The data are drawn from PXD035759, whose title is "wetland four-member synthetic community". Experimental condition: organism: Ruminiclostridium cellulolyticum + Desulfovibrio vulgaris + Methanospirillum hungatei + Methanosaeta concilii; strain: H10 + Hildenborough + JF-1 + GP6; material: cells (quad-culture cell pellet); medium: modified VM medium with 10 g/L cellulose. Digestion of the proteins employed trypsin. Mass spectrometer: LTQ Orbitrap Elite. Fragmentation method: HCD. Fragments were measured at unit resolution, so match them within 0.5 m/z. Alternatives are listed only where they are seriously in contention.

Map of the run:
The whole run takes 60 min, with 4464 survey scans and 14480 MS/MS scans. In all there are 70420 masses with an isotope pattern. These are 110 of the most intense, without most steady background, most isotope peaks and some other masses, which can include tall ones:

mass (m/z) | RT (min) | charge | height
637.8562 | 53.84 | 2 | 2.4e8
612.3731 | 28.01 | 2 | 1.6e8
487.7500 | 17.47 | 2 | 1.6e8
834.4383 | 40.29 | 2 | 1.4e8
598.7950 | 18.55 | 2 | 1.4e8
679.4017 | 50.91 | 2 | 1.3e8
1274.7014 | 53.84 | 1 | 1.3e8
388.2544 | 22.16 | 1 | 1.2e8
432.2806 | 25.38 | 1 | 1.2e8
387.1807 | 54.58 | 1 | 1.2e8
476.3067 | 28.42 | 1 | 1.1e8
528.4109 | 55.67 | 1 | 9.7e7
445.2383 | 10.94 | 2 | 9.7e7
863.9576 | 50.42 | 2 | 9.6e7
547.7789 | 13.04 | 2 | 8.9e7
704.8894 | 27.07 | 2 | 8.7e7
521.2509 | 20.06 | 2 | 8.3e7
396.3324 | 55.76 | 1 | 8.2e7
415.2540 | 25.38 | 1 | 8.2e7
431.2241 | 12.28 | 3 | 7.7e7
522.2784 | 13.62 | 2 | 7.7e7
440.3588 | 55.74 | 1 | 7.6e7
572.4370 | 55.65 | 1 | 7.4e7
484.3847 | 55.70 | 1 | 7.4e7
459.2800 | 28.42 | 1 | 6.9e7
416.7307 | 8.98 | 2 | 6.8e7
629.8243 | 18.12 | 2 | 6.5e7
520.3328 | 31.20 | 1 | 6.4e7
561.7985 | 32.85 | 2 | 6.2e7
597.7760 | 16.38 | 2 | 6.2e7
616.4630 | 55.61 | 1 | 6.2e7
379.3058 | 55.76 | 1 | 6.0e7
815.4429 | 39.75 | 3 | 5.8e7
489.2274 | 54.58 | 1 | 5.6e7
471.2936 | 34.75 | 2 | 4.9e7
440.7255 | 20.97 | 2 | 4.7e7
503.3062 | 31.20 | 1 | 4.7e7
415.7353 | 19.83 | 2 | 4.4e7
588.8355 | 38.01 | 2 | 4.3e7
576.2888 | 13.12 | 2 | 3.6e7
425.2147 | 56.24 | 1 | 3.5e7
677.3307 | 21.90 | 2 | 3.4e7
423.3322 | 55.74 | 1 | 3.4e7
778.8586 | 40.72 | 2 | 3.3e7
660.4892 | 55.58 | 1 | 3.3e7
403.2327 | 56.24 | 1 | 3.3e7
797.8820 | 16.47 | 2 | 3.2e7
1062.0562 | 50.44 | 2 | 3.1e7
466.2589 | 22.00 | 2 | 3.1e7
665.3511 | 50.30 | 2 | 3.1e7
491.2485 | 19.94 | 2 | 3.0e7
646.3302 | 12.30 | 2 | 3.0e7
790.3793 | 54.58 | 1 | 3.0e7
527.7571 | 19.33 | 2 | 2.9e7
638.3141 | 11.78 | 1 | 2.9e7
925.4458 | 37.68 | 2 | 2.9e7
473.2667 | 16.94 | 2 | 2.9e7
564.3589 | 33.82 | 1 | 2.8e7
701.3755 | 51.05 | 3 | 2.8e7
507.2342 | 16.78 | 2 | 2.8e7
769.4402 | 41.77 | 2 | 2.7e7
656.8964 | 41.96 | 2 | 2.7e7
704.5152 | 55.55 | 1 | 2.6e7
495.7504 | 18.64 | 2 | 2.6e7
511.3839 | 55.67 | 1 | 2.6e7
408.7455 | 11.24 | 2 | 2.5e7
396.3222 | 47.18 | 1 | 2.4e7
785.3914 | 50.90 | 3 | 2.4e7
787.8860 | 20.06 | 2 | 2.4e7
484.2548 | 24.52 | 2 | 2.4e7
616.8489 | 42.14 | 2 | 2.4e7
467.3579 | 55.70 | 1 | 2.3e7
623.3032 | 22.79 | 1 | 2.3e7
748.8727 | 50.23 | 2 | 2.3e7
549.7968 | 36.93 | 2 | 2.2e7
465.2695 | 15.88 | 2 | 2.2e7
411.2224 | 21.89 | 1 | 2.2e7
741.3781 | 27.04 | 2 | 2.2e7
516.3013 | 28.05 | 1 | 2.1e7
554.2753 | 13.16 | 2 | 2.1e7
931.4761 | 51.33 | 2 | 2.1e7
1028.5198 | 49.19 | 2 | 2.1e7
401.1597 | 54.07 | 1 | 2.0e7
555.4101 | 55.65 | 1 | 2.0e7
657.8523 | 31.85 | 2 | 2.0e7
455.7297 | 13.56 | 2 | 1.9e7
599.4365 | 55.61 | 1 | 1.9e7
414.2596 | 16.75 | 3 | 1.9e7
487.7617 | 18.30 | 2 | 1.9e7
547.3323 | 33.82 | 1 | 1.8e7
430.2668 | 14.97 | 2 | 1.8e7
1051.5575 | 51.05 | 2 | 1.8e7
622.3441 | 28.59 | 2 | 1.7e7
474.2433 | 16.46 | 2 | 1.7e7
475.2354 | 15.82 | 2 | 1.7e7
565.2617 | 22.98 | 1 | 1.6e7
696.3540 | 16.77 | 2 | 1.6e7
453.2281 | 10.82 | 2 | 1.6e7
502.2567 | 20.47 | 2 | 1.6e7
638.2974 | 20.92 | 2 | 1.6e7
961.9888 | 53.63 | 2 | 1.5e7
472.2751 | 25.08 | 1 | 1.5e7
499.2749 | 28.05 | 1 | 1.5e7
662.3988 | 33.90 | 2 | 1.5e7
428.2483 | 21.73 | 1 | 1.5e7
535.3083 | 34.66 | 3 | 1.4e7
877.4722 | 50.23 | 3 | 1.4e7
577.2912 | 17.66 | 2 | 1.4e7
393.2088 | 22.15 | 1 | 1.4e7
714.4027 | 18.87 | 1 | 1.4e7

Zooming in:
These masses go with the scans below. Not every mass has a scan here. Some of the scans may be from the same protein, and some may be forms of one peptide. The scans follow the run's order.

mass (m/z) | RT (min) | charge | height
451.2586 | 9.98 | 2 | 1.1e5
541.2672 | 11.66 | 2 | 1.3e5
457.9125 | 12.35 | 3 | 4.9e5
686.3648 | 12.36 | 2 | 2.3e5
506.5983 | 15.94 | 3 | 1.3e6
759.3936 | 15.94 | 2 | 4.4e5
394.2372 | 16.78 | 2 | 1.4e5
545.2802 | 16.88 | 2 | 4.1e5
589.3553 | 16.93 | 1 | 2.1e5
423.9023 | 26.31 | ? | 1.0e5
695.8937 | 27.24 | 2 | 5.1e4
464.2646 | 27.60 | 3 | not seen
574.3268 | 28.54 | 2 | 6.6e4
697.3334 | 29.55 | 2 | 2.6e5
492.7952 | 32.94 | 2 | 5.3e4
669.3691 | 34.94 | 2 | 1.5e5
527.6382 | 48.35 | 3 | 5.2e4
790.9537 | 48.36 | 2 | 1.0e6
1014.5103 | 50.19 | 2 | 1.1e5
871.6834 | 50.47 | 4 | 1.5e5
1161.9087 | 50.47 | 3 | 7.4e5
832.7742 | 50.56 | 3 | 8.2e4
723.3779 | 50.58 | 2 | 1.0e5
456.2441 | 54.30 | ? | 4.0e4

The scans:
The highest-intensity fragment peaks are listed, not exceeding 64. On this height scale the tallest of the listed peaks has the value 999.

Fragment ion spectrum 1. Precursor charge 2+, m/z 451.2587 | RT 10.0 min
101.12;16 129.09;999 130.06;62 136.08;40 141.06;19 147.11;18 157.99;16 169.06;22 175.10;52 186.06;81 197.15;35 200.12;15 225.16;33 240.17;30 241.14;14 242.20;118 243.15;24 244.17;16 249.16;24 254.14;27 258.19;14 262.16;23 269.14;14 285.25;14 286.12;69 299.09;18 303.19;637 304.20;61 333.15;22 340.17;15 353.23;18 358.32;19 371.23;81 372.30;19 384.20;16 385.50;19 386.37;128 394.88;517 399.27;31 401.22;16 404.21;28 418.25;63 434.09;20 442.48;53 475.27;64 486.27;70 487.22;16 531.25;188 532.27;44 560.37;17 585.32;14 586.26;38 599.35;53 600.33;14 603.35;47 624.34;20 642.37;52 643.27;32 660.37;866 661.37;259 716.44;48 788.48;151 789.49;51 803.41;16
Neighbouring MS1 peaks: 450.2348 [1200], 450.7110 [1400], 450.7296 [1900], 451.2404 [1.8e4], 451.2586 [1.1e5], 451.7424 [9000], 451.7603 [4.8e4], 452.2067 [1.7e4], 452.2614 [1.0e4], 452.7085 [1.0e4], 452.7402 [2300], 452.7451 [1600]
Candidate sequences:
1. IKEIDQR [0.99]
Protein: Uncharacterized protein (Ccel_1170, B8I027)
Identified fragments: 175.10 y1, 303.19 y2, 418.25 y3, 531.25 y4, 660.37 y5, 788.48 y6, 394.88 y6(2+), 242.20 b2, 371.23 b3, 599.35 b5, 286.12 y2-17, 642.37 y5-18, 225.16 b2-17, 372.30 b3 13C, 532.27 y4 13C, 600.33 b5 13C, 661.37 y5 13C, 789.49 y6 13C

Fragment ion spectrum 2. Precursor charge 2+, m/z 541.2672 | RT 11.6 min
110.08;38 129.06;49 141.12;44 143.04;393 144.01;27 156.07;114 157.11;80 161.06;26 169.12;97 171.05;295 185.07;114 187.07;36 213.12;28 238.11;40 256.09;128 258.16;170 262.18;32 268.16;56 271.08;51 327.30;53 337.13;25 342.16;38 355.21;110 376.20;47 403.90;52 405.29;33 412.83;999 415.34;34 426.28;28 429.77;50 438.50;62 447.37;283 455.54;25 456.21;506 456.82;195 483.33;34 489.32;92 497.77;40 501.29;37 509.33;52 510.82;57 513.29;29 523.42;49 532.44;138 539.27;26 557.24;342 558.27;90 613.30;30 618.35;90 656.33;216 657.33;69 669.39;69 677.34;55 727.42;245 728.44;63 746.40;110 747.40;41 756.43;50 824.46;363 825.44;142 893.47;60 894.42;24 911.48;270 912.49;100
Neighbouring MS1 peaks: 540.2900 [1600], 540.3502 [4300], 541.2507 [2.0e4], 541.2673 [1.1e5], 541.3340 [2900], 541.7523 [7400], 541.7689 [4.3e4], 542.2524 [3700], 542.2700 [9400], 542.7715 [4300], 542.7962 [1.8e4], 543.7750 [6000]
Candidate sequences: unassigned

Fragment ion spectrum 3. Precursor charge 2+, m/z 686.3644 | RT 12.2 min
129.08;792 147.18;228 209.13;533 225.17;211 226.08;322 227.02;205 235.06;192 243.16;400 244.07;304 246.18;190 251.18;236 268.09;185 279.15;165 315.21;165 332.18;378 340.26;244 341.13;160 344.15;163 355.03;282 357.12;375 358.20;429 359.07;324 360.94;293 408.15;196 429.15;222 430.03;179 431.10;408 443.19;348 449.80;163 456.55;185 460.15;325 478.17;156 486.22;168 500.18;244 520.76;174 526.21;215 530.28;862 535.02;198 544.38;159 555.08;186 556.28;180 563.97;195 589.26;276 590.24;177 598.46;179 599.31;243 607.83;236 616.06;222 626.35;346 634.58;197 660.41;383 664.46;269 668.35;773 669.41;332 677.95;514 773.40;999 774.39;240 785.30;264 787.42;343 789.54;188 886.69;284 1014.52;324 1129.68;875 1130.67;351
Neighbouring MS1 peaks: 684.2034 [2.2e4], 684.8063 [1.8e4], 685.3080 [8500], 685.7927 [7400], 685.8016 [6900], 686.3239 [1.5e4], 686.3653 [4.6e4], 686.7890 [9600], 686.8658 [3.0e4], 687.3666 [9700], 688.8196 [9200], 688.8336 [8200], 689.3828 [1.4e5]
Candidate sequences:
1. NKDQILAEQNAK [0.99]
Protein: Large ribosomal subunit protein uL22 (rplV, B8I7Y4)
Identified fragments: 147.18 y1, 332.18 y3, 460.15 y4, 589.26 y5, 660.41 y6, 773.40 y7, 886.69 y8, 1014.52 y9, 1129.68 y10, 243.16 b2, 358.20 b3, 486.22 b4, 599.31 b5, 129.08 y1-18, 315.21 y3-17, 225.17 b2-18, 226.08 b2-17, 340.26 b3-18, 774.39 y7 13C, 1130.67 y10 13C

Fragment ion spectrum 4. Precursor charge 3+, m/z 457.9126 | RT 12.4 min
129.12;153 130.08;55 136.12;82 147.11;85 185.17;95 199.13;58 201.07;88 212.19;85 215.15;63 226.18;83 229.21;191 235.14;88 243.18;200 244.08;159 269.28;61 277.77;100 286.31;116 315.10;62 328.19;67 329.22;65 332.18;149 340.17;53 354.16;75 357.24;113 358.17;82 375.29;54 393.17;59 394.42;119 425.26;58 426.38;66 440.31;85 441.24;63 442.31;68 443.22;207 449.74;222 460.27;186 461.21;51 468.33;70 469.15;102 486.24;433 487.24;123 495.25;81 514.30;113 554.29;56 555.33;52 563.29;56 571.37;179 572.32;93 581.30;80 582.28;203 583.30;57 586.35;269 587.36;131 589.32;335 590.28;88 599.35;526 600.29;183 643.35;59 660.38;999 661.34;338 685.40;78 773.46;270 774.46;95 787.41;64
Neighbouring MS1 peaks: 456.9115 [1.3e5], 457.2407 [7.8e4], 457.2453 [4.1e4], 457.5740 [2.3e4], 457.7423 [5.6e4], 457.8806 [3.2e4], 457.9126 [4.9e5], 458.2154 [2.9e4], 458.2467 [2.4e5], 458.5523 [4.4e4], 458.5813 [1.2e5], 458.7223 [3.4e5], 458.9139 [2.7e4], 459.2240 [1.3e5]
The same neutral mass as scan 3, at another charge and at about the same time. Recurring here: that scan's b4, b5, y1, y3, y4, y5, y6 and y7.
Candidate sequences:
1. NKDQILAEQNAK [0.99]
Protein: Large ribosomal subunit protein uL22 (rplV, B8I7Y4)
Identified fragments: 147.11 y1, 332.18 y3, 460.27 y4, 589.32 y5, 660.38 y6, 773.46 y7, 243.18 b2, 486.24 b4, 599.35 b5, 129.12 y1-18, 442.31 y4-18, 443.22 y4-17, 643.35 y6-17, 226.18 b2-17, 340.17 b3-18, 468.33 b4-18, 581.30 b5-18, 582.28 b5-17, 215.15 a2, 571.37 a5 or y5-18, 461.21 y4 13C, 487.24 b4 13C, 583.30 b5-17 13C, 590.28 y5 13C, 600.29 b5 13C, 661.34 y6 13C, 774.46 y7 13C

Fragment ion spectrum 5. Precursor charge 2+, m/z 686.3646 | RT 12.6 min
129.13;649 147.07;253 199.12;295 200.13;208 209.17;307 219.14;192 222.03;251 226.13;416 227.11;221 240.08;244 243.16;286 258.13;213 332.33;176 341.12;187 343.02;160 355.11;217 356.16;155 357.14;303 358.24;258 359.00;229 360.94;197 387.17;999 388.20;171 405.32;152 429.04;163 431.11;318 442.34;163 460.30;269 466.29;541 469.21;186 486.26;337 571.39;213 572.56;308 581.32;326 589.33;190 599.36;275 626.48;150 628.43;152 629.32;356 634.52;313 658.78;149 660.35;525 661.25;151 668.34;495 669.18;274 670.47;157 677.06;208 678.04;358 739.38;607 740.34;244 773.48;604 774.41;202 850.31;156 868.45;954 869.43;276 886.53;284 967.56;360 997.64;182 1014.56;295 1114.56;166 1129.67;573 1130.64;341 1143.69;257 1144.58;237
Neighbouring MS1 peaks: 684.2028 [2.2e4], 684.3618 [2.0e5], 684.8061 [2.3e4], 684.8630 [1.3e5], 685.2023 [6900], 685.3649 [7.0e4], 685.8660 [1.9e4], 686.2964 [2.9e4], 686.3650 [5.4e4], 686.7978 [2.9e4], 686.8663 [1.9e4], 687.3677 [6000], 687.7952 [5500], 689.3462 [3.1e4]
Same precursor as scan 3 and at about the same time. The peaks in common include scan 3's y3, y4, y5, y6, y7, y8, y9 and y10.
Candidate sequences:
1. NKDQILAEQNAK [0.99]
Protein: Large ribosomal subunit protein uL22 (rplV, B8I7Y4)
Identified fragments: 147.07 y1, 332.33 y3, 460.30 y4, 589.33 y5, 660.35 y6, 773.48 y7, 387.17 y7(2+), 886.53 y8, 1014.56 y9, 1129.67 y10, 629.32 y11(2+), 243.16 b2, 358.24 b3, 486.26 b4, 599.36 b5, 129.13 y1-18, 442.34 y4-18, 226.13 b2-17, 341.12 b3-17, 469.21 b4-17, 581.32 b5-18, 571.39 a5, 661.25 y6 13C, 774.41 y7 13C, 1130.64 y10 13C

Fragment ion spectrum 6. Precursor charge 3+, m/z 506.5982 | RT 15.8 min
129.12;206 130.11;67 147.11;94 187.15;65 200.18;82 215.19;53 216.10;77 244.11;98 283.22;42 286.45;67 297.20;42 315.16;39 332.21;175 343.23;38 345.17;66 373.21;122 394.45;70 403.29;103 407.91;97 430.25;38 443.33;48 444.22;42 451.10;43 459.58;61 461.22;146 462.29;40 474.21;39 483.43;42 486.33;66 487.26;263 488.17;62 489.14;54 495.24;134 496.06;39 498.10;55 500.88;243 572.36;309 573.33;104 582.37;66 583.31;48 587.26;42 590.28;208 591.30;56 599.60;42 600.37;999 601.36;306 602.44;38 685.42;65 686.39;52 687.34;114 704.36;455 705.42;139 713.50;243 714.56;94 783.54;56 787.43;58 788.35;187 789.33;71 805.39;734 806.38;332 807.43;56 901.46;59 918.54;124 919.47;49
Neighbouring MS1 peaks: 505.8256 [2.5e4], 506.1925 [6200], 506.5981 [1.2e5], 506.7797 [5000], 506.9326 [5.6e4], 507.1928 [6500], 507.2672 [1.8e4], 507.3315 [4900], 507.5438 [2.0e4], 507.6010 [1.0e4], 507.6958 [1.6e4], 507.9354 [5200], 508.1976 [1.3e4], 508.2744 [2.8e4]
Candidate sequences:
1. KVSDGIITNEEGQK [0.99]
Protein: Uncharacterized protein (Ccel_1170, B8I027)
Identified fragments: 147.11 y1, 332.21 y3, 461.22 y4, 590.28 y5, 704.36 y6, 805.39 y7, 403.29 y7(2+), 918.54 y8, 430.25 b4, 487.26 b5, 244.11 b5(2+), 600.37 b6, 713.50 b7, 407.91 b8(2+), 129.12 y1-18, 443.33 y4-18, 687.34 y6-17, 788.35 y7-17, 901.46 y8-17, 297.20 b3-18, 582.37 b6-18, 200.18 a2, 572.36 a6 or y5-18, 500.88 parent-18(3+), 462.29 y4 13C, 488.17 b5 13C, 591.30 y5 13C, 601.36 b6 13C, 705.42 y6 13C, 714.56 b7 13C, 789.33 y7-17 13C, 806.38 y7 13C, 919.47 y8 13C

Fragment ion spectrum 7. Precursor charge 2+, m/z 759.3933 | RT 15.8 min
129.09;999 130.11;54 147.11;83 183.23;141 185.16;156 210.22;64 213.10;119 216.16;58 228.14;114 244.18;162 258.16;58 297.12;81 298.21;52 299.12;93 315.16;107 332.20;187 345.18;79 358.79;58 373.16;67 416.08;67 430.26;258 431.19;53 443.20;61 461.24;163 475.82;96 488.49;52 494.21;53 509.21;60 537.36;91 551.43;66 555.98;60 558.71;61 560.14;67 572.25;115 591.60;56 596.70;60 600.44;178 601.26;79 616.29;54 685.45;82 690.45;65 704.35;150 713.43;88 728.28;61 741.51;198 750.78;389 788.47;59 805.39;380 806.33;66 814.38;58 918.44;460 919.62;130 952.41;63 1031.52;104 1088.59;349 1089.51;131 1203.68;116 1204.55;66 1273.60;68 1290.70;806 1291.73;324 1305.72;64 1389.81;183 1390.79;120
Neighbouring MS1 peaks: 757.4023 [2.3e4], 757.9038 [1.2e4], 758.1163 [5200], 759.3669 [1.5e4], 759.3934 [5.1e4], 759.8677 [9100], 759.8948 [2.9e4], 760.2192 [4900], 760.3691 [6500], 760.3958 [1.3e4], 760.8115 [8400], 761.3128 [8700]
Same neutral mass as scan 6, at another charge and at about the same time. The peaks in common include that scan's b6, b7, y1, y3, y4, y6, y7 and y8.
Candidate sequences:
1. KVSDGIITNEEGQK [0.99]
Protein: Uncharacterized protein (Ccel_1170, B8I027)
Identified fragments: 147.11 y1, 332.20 y3, 461.24 y4, 704.35 y6, 805.39 y7, 918.44 y8, 1031.52 y9, 1088.59 y10, 1203.68 y11, 1290.70 y12, 1389.81 y13, 228.14 b2, 430.26 b4, 600.44 b6, 713.43 b7, 814.38 b8, 129.09 y1-18, 258.16 y2-17, 443.20 y4-18, 572.25 y5-18, 788.47 y7-17, 1273.60 y12-17, 210.22 b2-18, 297.12 b3-18, 685.45 a7, 315.16 b3 or y3-17, 750.78 parent-18(2+), 431.19 b4 13C, 601.26 b6 13C, 806.33 y7 13C, 919.62 y8 13C, 1089.51 y10 13C, 1204.55 y11 13C, 1291.73 y12 13C, 1390.79 y13 13C

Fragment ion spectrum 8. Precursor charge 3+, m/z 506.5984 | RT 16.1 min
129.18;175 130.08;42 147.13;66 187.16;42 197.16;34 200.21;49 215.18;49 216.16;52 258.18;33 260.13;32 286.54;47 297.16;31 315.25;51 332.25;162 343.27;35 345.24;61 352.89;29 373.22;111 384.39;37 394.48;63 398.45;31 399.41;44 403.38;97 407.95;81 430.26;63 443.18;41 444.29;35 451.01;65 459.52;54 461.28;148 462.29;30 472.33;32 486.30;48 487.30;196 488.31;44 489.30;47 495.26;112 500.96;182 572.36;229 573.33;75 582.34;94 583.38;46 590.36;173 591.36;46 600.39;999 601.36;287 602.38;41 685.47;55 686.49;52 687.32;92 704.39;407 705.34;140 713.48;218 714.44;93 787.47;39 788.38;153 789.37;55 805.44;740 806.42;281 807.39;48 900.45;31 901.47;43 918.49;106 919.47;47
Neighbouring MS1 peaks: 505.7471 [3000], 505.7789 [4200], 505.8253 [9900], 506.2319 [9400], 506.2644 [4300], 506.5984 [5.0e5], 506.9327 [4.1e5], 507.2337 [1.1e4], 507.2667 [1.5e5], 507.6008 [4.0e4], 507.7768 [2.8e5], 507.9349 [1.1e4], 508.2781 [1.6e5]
Same precursor as scan 6 and at about the same time. Shared peaks include that scan's y1, y3, y4, y5, y6, y7, y7(2+) and y8.
Candidate sequences:
1. KVSDGIITNEEGQK [0.99]
Protein: Uncharacterized protein (Ccel_1170, B8I027)
Identified fragments: 147.13 y1, 332.25 y3, 461.28 y4, 590.36 y5, 704.39 y6, 805.44 y7, 403.38 y7(2+), 918.49 y8, 430.26 b4, 487.30 b5, 600.39 b6, 713.48 b7, 407.95 b8(2+), 129.18 y1-18, 258.18 y2-17, 687.32 y6-17, 788.38 y7-17, 901.47 y8-17, 582.34 b6-18, 200.21 a2, 572.36 y5-18 or a6, 500.96 parent-18(3+), 462.29 y4 13C, 488.31 b5 13C, 591.36 y5 13C, 601.36 b6 13C, 705.34 y6 13C, 714.44 b7 13C, 789.37 y7-17 13C, 806.42 y7 13C, 919.47 y8 13C

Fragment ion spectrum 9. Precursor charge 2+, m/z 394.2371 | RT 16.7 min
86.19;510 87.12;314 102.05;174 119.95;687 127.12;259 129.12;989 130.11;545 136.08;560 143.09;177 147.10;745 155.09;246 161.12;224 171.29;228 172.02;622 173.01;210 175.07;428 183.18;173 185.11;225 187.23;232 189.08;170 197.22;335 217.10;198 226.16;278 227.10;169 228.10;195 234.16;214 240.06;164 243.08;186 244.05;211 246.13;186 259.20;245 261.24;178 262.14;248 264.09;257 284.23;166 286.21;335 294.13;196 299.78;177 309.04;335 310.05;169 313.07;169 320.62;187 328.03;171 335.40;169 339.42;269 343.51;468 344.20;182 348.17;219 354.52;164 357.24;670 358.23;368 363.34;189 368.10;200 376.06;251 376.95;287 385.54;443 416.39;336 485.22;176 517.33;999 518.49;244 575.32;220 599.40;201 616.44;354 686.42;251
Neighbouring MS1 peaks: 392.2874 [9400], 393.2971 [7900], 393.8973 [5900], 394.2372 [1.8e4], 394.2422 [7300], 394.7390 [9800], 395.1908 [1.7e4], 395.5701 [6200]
Candidate sequences: unassigned

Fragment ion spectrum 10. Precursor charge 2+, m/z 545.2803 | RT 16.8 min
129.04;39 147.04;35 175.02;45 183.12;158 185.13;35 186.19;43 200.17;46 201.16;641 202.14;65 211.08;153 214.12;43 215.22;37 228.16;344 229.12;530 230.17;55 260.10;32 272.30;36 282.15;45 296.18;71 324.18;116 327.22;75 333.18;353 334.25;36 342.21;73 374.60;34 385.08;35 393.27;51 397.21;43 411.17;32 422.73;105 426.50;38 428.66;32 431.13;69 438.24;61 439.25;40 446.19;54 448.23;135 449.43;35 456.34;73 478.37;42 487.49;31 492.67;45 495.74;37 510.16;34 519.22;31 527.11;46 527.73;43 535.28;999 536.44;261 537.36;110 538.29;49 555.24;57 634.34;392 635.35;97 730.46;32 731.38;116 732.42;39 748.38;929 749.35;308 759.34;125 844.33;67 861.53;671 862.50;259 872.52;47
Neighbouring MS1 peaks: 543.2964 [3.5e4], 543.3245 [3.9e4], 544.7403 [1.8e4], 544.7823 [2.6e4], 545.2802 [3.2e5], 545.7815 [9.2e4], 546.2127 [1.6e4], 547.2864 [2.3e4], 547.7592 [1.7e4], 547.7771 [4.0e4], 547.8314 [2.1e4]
Candidate sequences:
1. EVINVSDGTR [0.99]
Protein: Sporulation protein, YlmC/YmxH family (Ccel_2060, B8I3X3)
Identified fragments: 333.18 y3, 448.23 y4, 535.28 y5, 634.34 y6, 748.38 y7, 861.53 y8, 229.12 b2, 342.21 b3, 456.34 b4, 555.24 b5, 730.46 y7-18, 731.38 y7-17, 211.08 b2-18, 324.18 b3-18, 438.24 b4-18, 201.16 a2, 449.43 y4 13C, 635.35 y6 13C, 732.42 y7-17 13C, 749.35 y7 13C, 862.50 y8 13C

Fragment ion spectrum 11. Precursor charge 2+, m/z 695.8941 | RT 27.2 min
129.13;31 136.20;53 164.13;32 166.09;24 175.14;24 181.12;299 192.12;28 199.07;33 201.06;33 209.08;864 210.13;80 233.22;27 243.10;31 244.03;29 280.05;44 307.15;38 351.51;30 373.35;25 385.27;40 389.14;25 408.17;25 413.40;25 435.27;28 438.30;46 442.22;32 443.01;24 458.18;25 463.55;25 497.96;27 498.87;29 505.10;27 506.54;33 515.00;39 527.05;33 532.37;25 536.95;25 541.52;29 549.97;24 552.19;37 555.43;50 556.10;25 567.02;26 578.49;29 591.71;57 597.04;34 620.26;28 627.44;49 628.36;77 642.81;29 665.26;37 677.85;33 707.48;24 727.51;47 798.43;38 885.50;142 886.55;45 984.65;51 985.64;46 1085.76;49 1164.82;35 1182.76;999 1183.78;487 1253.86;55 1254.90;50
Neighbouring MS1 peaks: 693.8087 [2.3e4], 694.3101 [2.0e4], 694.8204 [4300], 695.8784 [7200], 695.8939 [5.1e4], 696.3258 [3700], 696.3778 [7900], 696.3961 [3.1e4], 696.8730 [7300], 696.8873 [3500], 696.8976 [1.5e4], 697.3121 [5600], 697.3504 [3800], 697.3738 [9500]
Candidate sequences:
1. HAPTVSAVSVGPLR [0.99]
Protein: ATP synthase epsilon chain (atpC, B8I580)
Identified fragments: 175.14 y1, 385.27 y3, 442.22 y4, 541.52 y5, 628.36 y6, 727.51 y7, 798.43 y8, 885.50 y9, 984.65 y10, 1182.76 y12, 1253.86 y13, 627.44 y13(2+), 209.08 b2, 389.14 b4-18, 181.12 a2, 886.55 y9 13C, 1183.78 y12 13C, 1254.90 y13 13C

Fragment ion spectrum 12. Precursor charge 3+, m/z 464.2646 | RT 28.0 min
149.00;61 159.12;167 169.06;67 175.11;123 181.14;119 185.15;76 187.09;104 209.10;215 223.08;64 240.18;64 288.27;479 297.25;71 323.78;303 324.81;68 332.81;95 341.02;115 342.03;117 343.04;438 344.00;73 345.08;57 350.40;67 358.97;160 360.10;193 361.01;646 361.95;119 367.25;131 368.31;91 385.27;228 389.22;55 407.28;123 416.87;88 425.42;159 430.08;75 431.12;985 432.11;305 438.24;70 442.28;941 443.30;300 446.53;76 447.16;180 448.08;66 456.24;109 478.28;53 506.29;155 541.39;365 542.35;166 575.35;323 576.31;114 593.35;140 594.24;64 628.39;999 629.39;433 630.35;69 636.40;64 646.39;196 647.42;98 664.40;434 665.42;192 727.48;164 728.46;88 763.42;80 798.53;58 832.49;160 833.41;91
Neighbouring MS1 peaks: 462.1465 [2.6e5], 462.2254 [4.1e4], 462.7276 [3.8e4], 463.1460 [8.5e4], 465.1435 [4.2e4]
Same neutral mass as scan 11, in a different charge state. Recurring here: scan 11's b2, y1, y3, y4, y5, y6, y7 and y8.
Candidate sequences:
1. HAPTVSAVSVGPLR [0.99]
Protein: ATP synthase epsilon chain (atpC, B8I580)
Identified fragments: 175.11 y1, 288.27 y2, 385.27 y3, 442.28 y4, 541.39 y5, 628.39 y6, 727.48 y7, 798.53 y8, 209.10 b2, 407.28 b4, 506.29 b5, 593.35 b6, 297.25 b6(2+), 664.40 b7, 332.81 b7(2+), 763.42 b8, 367.25 y3-18, 389.22 b4-18, 575.35 b6-18, 646.39 b7-18, 323.78 b7-18(2+), 832.49 b9-18, 416.87 b9-18(2+), 181.14 a2, 478.28 a5, 542.35 y5 13C, 576.31 b6-18 13C, 594.24 b6 13C, 629.39 y6 13C, 647.42 b7-18 13C, 665.42 b7 13C, 728.46 y7 13C, 833.41 b9-18 13C

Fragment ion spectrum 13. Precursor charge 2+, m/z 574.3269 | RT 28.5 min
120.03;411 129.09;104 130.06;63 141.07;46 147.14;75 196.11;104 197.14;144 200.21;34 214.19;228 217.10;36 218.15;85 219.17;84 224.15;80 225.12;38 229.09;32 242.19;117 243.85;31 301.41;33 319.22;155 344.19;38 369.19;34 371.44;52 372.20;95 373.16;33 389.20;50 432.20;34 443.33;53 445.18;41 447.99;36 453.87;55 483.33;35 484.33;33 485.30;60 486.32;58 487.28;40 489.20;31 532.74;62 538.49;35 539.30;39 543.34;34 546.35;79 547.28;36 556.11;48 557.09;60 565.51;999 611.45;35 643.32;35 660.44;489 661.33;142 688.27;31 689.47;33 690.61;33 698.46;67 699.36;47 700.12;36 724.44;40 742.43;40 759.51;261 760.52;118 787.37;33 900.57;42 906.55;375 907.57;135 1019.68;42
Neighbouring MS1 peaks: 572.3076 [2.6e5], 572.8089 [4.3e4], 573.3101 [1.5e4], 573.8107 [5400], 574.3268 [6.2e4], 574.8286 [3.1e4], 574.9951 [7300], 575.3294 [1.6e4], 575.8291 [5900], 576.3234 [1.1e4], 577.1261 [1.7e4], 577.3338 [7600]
Candidate sequences:
1. QLFVNNITAK [0.99]
Protein: Polypeptide-transport-associated domain protein FtsQ-type (Ccel_2067, B8I3Y0)
Identified fragments: 147.14 y1, 218.15 y2, 319.22 y3, 432.20 y4, 546.35 y5, 660.44 y6, 759.51 y7, 906.55 y8, 453.87 y8(2+), 1019.68 y9, 242.19 b2, 389.20 b3, 129.09 y1-18, 200.21 y2-18, 643.32 y6-17, 742.43 y7-17, 224.15 b2-18, 372.20 b3-17, 698.46 b6-18, 214.19 a2, 565.51 parent-18(2+), 120.03 Imm-F, 373.16 b3-17 13C, 547.28 y5 13C, 661.33 y6 13C, 760.52 y7 13C, 907.57 y8 13C

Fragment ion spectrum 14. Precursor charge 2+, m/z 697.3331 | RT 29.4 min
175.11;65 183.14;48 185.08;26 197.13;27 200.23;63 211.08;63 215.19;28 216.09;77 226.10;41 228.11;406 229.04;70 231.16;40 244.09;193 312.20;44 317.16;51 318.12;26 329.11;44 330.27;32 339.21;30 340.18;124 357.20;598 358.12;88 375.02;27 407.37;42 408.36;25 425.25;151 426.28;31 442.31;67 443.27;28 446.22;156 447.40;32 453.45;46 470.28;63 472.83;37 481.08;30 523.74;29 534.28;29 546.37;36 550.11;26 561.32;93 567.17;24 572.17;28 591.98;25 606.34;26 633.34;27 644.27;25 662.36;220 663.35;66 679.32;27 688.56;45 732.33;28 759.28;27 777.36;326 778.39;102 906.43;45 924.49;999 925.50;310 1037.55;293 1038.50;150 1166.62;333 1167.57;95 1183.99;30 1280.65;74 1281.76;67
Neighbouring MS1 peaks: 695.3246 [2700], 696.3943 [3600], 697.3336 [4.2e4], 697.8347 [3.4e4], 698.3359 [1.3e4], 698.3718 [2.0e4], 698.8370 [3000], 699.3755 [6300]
Candidate sequences:
1. INEIFDTDEAAR [0.99]
Protein: Putative aminopeptidase (Ccel_3459, B8I284)
Identified fragments: 175.11 y1, 317.16 y3, 446.22 y4, 561.32 y5, 662.36 y6, 777.36 y7, 924.49 y8, 1037.55 y9, 1166.62 y10, 1280.65 y11, 228.11 b2, 357.20 b3, 470.28 b4, 732.33 b6, 644.27 y6-18, 759.28 y7-18, 906.43 y8-18, 211.08 b2-17, 339.21 b3-18, 340.18 b3-17, 200.23 a2, 442.31 a4, 358.12 b3 13C, 447.40 y4 13C, 663.35 y6 13C, 778.39 y7 13C, 925.50 y8 13C, 1038.50 y9 13C, 1167.57 y10 13C, 1281.76 y11 13C

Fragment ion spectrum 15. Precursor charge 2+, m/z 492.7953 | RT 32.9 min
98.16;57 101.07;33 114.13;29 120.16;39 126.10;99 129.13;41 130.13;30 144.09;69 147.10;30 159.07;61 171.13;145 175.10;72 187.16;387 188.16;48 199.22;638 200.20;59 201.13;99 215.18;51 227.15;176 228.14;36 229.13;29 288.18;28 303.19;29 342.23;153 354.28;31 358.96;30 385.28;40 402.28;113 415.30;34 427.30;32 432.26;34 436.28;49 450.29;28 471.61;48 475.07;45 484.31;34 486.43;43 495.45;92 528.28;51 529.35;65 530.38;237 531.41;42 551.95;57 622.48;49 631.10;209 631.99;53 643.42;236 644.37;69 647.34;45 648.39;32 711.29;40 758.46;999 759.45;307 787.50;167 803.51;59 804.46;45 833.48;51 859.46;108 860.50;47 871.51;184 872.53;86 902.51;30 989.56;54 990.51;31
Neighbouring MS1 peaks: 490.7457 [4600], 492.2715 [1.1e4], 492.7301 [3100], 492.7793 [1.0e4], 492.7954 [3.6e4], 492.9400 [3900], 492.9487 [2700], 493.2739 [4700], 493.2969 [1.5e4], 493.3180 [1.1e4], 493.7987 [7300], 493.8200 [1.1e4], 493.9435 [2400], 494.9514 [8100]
Candidate sequences:
1. LLDIQNIR [0.90]
2. LIDIQNIR [0.05]
Protein: Beta-lactamase class A-like protein (Ccel_0725, B8I7U7)
Identified fragments, assuming the first: 175.10 y1, 288.18 y2, 402.28 y3, 530.38 y4, 643.42 y5, 758.46 y6, 871.51 y7, 436.28 y7(2+), 227.15 b2, 342.23 b3, 385.28 y3-17, 199.22 a2, 531.41 y4 13C, 644.37 y5 13C, 759.45 y6 13C, 872.53 y7 13C

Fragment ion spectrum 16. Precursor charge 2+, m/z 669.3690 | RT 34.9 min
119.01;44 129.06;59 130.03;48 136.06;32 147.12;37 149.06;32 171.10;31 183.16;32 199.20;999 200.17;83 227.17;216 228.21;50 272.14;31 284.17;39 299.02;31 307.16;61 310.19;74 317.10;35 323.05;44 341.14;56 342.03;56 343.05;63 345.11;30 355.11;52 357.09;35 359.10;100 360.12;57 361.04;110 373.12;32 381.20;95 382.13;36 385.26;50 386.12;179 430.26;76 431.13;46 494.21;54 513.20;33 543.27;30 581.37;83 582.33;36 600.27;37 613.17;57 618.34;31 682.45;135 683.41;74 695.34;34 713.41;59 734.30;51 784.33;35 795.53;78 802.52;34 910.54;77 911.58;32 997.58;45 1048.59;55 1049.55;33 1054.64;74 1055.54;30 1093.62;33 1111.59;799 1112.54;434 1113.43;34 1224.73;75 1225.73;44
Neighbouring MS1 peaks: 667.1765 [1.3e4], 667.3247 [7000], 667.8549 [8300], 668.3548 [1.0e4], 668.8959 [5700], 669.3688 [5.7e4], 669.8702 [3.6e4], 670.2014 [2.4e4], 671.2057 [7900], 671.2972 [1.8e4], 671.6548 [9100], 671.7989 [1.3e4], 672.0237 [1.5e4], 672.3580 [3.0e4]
Candidate sequences:
1. IIGGSDITSIAYK [0.99]
Protein: DNA repair protein RecN (Ccel_1896, B8I3A1)
Identified fragments: 147.12 y1, 310.19 y2, 381.20 y3, 494.21 y4, 581.37 y5, 682.45 y6, 795.53 y7, 910.54 y8, 997.58 y9, 1054.64 y10, 1111.59 y11, 1224.73 y12, 227.17 b2, 284.17 b3, 543.27 b6, 129.06 y1-18, 1093.62 y11-18, 199.20 a2, 136.06 Imm-Y, 582.33 y5 13C, 683.41 y6 13C, 911.58 y8 13C, 1055.54 y10 13C, 1112.54 y11 13C, 1225.73 y12 13C

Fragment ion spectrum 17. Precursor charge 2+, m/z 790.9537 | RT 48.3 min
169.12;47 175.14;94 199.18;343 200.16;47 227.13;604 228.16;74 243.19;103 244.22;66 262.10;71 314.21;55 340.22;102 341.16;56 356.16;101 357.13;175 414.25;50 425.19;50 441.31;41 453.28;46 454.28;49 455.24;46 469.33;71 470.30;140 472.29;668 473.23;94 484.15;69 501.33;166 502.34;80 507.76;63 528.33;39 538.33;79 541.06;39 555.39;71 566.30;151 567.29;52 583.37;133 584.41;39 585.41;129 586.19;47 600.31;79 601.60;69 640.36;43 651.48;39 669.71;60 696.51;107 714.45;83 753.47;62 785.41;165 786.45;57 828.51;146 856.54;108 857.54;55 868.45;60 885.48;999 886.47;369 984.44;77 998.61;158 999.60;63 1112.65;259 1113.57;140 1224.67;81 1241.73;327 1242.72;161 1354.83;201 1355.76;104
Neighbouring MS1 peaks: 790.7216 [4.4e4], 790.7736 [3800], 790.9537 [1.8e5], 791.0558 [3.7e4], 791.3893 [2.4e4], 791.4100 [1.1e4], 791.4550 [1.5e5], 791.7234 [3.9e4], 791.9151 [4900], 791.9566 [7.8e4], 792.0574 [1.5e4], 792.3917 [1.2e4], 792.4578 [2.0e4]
Candidate sequences:
1. ILIENIGNEIPLSR [0.99]
Protein: Putative aminopeptidase (Ccel_3459, B8I284)
Identified fragments: 175.14 y1, 262.10 y2, 472.29 y4, 585.41 y5, 714.45 y6, 828.51 y7, 885.48 y8, 998.61 y9, 1112.65 y10, 1241.73 y11, 1354.83 y12, 227.13 b2, 340.22 b3, 469.33 b4, 583.37 b5, 696.51 b6, 753.47 b7, 454.28 y4-18, 868.45 y8-17, 1224.67 y11-17, 566.30 b5-17, 199.18 a2, 441.31 a4, 555.39 a5, 473.23 y4 13C, 567.29 b5-17 13C, 584.41 b5 13C, 886.47 y8 13C, 999.60 y9 13C, 1113.57 y10 13C, 1242.72 y11 13C, 1355.76 y12 13C

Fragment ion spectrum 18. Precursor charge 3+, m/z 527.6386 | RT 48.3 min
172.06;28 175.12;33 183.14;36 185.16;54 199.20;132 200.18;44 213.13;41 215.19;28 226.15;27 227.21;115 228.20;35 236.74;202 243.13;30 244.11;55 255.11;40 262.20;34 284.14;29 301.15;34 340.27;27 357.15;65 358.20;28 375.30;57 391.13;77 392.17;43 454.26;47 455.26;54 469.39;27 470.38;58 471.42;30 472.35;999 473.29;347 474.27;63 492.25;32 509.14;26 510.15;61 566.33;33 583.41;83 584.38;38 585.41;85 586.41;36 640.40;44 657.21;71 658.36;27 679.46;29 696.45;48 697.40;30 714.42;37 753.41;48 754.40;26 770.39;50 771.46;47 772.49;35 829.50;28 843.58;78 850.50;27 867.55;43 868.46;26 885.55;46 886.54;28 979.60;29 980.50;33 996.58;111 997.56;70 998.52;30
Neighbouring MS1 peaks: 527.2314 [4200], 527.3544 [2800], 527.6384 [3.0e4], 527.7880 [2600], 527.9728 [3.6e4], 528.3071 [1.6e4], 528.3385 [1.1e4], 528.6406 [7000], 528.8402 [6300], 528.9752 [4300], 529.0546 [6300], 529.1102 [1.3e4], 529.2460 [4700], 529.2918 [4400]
Same neutral mass as scan 17, in a different charge state and at about the same time. The peaks in common include scan 17's b5, b7, y1, y2, y4, y5, y6 and y8.
Candidate sequences:
1. ILIENIGNEIPLSR [0.99]
Protein: Putative aminopeptidase (Ccel_3459, B8I284)
Identified fragments: 175.12 y1, 262.20 y2, 375.30 y3, 472.35 y4, 236.74 y4(2+), 585.41 y5, 714.42 y6, 885.55 y8, 227.21 b2, 340.27 b3, 469.39 b4, 583.41 b5, 753.41 b7, 867.55 b8, 996.58 b9, 455.26 y4-17, 566.33 b5-17, 679.46 b6-17, 199.20 a2, 473.29 y4 13C, 584.38 b5 13C, 586.41 y5 13C, 754.40 b7 13C, 886.54 y8 13C, 997.56 b9 13C

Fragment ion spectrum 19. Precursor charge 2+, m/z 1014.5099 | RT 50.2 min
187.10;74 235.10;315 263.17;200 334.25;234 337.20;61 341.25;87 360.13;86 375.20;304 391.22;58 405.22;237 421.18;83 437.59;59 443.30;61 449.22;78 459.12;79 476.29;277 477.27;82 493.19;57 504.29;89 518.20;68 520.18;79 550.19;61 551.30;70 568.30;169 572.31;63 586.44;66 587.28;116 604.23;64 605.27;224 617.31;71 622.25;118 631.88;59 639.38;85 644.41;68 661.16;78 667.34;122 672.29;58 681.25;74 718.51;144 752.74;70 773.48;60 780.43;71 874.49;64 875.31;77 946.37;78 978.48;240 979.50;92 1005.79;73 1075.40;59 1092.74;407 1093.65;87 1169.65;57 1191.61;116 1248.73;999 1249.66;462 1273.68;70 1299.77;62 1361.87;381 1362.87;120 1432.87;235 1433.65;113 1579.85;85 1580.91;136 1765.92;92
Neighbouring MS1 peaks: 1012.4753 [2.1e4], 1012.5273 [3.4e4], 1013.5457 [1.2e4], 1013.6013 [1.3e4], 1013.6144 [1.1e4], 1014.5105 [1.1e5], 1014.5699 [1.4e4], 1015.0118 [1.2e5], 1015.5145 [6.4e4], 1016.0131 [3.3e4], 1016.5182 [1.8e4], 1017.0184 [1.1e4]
Candidate sequences:
1. YVGEFAIGVNPYIETPMK [0.99]
Protein: Putative aminopeptidase (Ccel_3459, B8I284)
Identified fragments: 375.20 y3, 476.29 y4, 605.27 y5, 718.51 y6, 978.48 y8, 1092.74 y9, 1191.61 y10, 1248.73 y11, 1361.87 y12, 681.25 y12(2+), 1432.87 y13, 1579.85 y14, 1765.92 y16, 263.17 b2, 449.22 b4, 667.34 b6, 780.43 b7, 459.12 y4-17, 1075.40 y9-17, 874.49 y16-18(2+), 235.10 a2, 421.18 a4, 568.30 a5, 639.38 a6, 587.28 y5-18 or y10-18(2+), 1005.79 parent-18(2+), 477.27 y4 13C, 979.50 y8 13C, 1093.65 y9 13C, 1249.66 y11 13C, 1362.87 y12 13C

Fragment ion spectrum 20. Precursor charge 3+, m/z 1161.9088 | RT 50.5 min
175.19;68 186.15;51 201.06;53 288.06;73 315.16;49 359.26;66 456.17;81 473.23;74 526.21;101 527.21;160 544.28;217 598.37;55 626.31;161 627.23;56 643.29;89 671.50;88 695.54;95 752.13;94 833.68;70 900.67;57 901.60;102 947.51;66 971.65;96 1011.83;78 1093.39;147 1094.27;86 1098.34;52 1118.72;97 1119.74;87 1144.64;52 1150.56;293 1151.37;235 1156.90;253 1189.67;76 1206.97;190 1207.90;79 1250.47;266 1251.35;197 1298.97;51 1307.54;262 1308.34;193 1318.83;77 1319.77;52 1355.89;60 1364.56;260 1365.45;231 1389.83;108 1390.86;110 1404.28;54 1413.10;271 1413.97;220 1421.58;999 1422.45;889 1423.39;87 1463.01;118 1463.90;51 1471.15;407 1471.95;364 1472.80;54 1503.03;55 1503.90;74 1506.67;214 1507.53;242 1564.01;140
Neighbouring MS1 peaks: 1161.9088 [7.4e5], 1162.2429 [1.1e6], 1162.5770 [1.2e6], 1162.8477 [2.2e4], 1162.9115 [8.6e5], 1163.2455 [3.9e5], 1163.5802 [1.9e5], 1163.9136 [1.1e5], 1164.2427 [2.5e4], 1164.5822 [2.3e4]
Candidate sequences:
1. SAEANAVNNNSLNYENLYIAEAFATQGPTLKR [0.99]
Protein: Large ribosomal subunit protein uL22 (rplV, B8I7Y4)
Identified fragments: 175.19 y1, 671.50 y6, 900.67 y8, 971.65 y9, 1118.72 y10, 1189.67 y11, 1318.83 y12, 1389.83 y13, 695.54 y13(2+), 1503.03 y14, 752.13 y14(2+), 1011.83 y18(2+), 1093.39 y19(2+), 1150.56 y20(2+), 1206.97 y21(2+), 1250.47 y22(2+), 1307.54 y23(2+), 1364.56 y24(2+), 1421.58 y25(2+), 1471.15 y26(2+), 1506.67 y27(2+), 288.06 b3, 359.26 b4, 473.23 b5, 544.28 b6, 643.29 b7, 456.17 b5-17, 526.21 b6-18, 527.21 b6-17, 626.31 b7-17, 627.23 b7-17 13C, 1319.77 y12 13C, 1390.86 y13 13C

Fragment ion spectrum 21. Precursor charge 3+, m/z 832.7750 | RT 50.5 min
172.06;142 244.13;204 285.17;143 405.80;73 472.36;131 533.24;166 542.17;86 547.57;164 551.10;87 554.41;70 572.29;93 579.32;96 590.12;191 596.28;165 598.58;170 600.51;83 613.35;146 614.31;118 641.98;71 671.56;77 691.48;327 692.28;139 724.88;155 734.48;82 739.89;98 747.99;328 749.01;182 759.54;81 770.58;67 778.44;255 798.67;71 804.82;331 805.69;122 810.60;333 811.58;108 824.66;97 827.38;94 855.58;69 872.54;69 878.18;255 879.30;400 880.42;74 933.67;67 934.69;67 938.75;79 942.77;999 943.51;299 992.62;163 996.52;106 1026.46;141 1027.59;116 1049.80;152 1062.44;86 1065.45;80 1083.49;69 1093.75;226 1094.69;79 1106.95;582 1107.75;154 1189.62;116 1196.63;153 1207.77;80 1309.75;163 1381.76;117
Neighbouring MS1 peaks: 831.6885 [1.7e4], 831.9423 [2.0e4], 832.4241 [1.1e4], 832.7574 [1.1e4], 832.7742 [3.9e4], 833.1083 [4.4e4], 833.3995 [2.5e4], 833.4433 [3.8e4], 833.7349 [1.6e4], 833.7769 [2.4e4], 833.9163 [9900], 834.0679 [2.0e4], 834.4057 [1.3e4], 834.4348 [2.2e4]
Candidate sequences:
1. NGLDNVEFLISSNPGEPLKPLSR [0.99]
Protein: DNA repair protein RecN (Ccel_1896, B8I3A1)
Identified fragments: 472.36 y4, 600.51 y5, 810.60 y7, 405.80 y7(2+), 996.52 y9, 1093.75 y10, 547.57 y10(2+), 1207.77 y11, 1381.76 y13, 691.48 y13(2+), 747.99 y14(2+), 804.82 y15(2+), 878.18 y16(2+), 942.77 y17(2+), 1106.95 y20(2+), 172.06 b2, 285.17 b3, 613.35 b6, 244.13 y2-18, 933.67 y17-18(2+), 596.28 b6-17, 872.54 b8-17, 770.58 b15-18(2+), 811.58 y7 13C, 1094.69 y10 13C

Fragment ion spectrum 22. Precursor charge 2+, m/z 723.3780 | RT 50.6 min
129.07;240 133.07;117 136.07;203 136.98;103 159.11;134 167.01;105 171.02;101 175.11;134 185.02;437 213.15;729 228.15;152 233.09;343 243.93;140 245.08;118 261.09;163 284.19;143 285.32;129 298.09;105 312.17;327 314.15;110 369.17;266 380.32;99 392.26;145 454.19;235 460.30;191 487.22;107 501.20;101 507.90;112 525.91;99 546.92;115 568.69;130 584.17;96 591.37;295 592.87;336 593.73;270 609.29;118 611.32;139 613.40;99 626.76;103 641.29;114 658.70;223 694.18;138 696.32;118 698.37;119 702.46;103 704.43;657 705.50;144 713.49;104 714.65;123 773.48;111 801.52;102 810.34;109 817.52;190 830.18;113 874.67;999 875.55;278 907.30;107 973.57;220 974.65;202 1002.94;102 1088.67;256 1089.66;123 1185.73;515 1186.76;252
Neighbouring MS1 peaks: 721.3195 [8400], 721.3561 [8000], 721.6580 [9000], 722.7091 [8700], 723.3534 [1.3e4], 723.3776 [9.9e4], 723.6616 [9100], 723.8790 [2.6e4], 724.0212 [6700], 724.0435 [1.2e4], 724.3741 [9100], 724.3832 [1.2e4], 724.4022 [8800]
Candidate sequences:
1. EMPDVGIIMLTAR [0.99]
Protein: Stage 0 sporulation protein A homolog (Ccel_2250, B8I4T7)
Identified fragments: 175.11 y1, 460.30 y4, 591.37 y5, 704.43 y6, 817.52 y7, 874.67 y8, 973.57 y9, 1088.67 y10, 1185.73 y11, 261.09 b2, 228.15 y2-18, 611.32 b6-18, 233.09 a2, 714.65 parent-18(2+), 705.50 y6 13C, 875.55 y8 13C, 1089.66 y10 13C, 1186.76 y11 13C

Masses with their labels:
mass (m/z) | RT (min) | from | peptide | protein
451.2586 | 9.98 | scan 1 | IKEIDQR | Uncharacterized protein (B8I027)
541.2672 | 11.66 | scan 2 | unknown | -
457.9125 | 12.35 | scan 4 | NKDQILAEQNAK | rplV
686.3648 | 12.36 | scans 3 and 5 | NKDQILAEQNAK | rplV
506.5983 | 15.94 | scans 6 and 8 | KVSDGIITNEEGQK | Uncharacterized protein (B8I027)
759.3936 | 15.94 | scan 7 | KVSDGIITNEEGQK | Uncharacterized protein (B8I027)
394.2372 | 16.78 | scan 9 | unknown | -
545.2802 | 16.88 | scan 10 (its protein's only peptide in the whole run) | EVINVSDGTR | Sporulation protein, YlmC/YmxH family (B8I3X3) (rests on one peptide)
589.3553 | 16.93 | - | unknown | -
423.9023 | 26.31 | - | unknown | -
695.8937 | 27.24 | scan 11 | HAPTVSAVSVGPLR | atpC
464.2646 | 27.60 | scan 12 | HAPTVSAVSVGPLR | atpC
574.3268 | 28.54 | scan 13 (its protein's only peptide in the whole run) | QLFVNNITAK | Polypeptide-transport-associated domain protein FtsQ-type (B8I3Y0) (rests on one peptide)
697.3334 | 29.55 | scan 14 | INEIFDTDEAAR | Putative aminopeptidase (B8I284)
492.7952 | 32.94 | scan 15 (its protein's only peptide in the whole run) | LLDIQNIR | Beta-lactamase class A-like protein (B8I7U7) (rests on one peptide)
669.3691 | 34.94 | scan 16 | IIGGSDITSIAYK | DNA repair protein RecN (B8I3A1)
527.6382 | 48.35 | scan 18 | ILIENIGNEIPLSR | Putative aminopeptidase (B8I284)
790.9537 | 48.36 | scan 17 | ILIENIGNEIPLSR | Putative aminopeptidase (B8I284)
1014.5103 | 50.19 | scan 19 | YVGEFAIGVNPYIETPMK | Putative aminopeptidase (B8I284)
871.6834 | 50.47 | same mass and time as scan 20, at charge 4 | SAEANAVNNNSLNYENLYIAEAFATQGPTLKR | rplV
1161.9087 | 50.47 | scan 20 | SAEANAVNNNSLNYENLYIAEAFATQGPTLKR | rplV
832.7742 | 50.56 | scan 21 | NGLDNVEFLISSNPGEPLKPLSR | DNA repair protein RecN (B8I3A1)
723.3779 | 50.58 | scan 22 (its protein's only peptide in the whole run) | EMPDVGIIMLTAR | Stage 0 sporulation protein A homolog (B8I4T7) (rests on one peptide)
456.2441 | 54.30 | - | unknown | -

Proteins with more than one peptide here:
- Scans 1, 6, 7 and 8: 2 peptides of Uncharacterized protein (Ccel_1170, B8I027). These scans cover residues 86-92 and 122-135 of its 166 residues.
- Scans 3, 4, 5 and 20: 2 peptides of Large ribosomal subunit protein uL22 (rplV, B8I7Y4). These scans cover residues 14-25 and 100-131 of its 158 residues.
- Scans 14, 17, 18 and 19: 3 peptides of Putative aminopeptidase (Ccel_3459, B8I284). These scans cover residues 26-39 and 267-296 of its 371 residues.
- Scans 16 and 21: 2 peptides of DNA repair protein RecN (Ccel_1896, B8I3A1). These scans cover residues 413-435 and 539-551 of its 567 residues.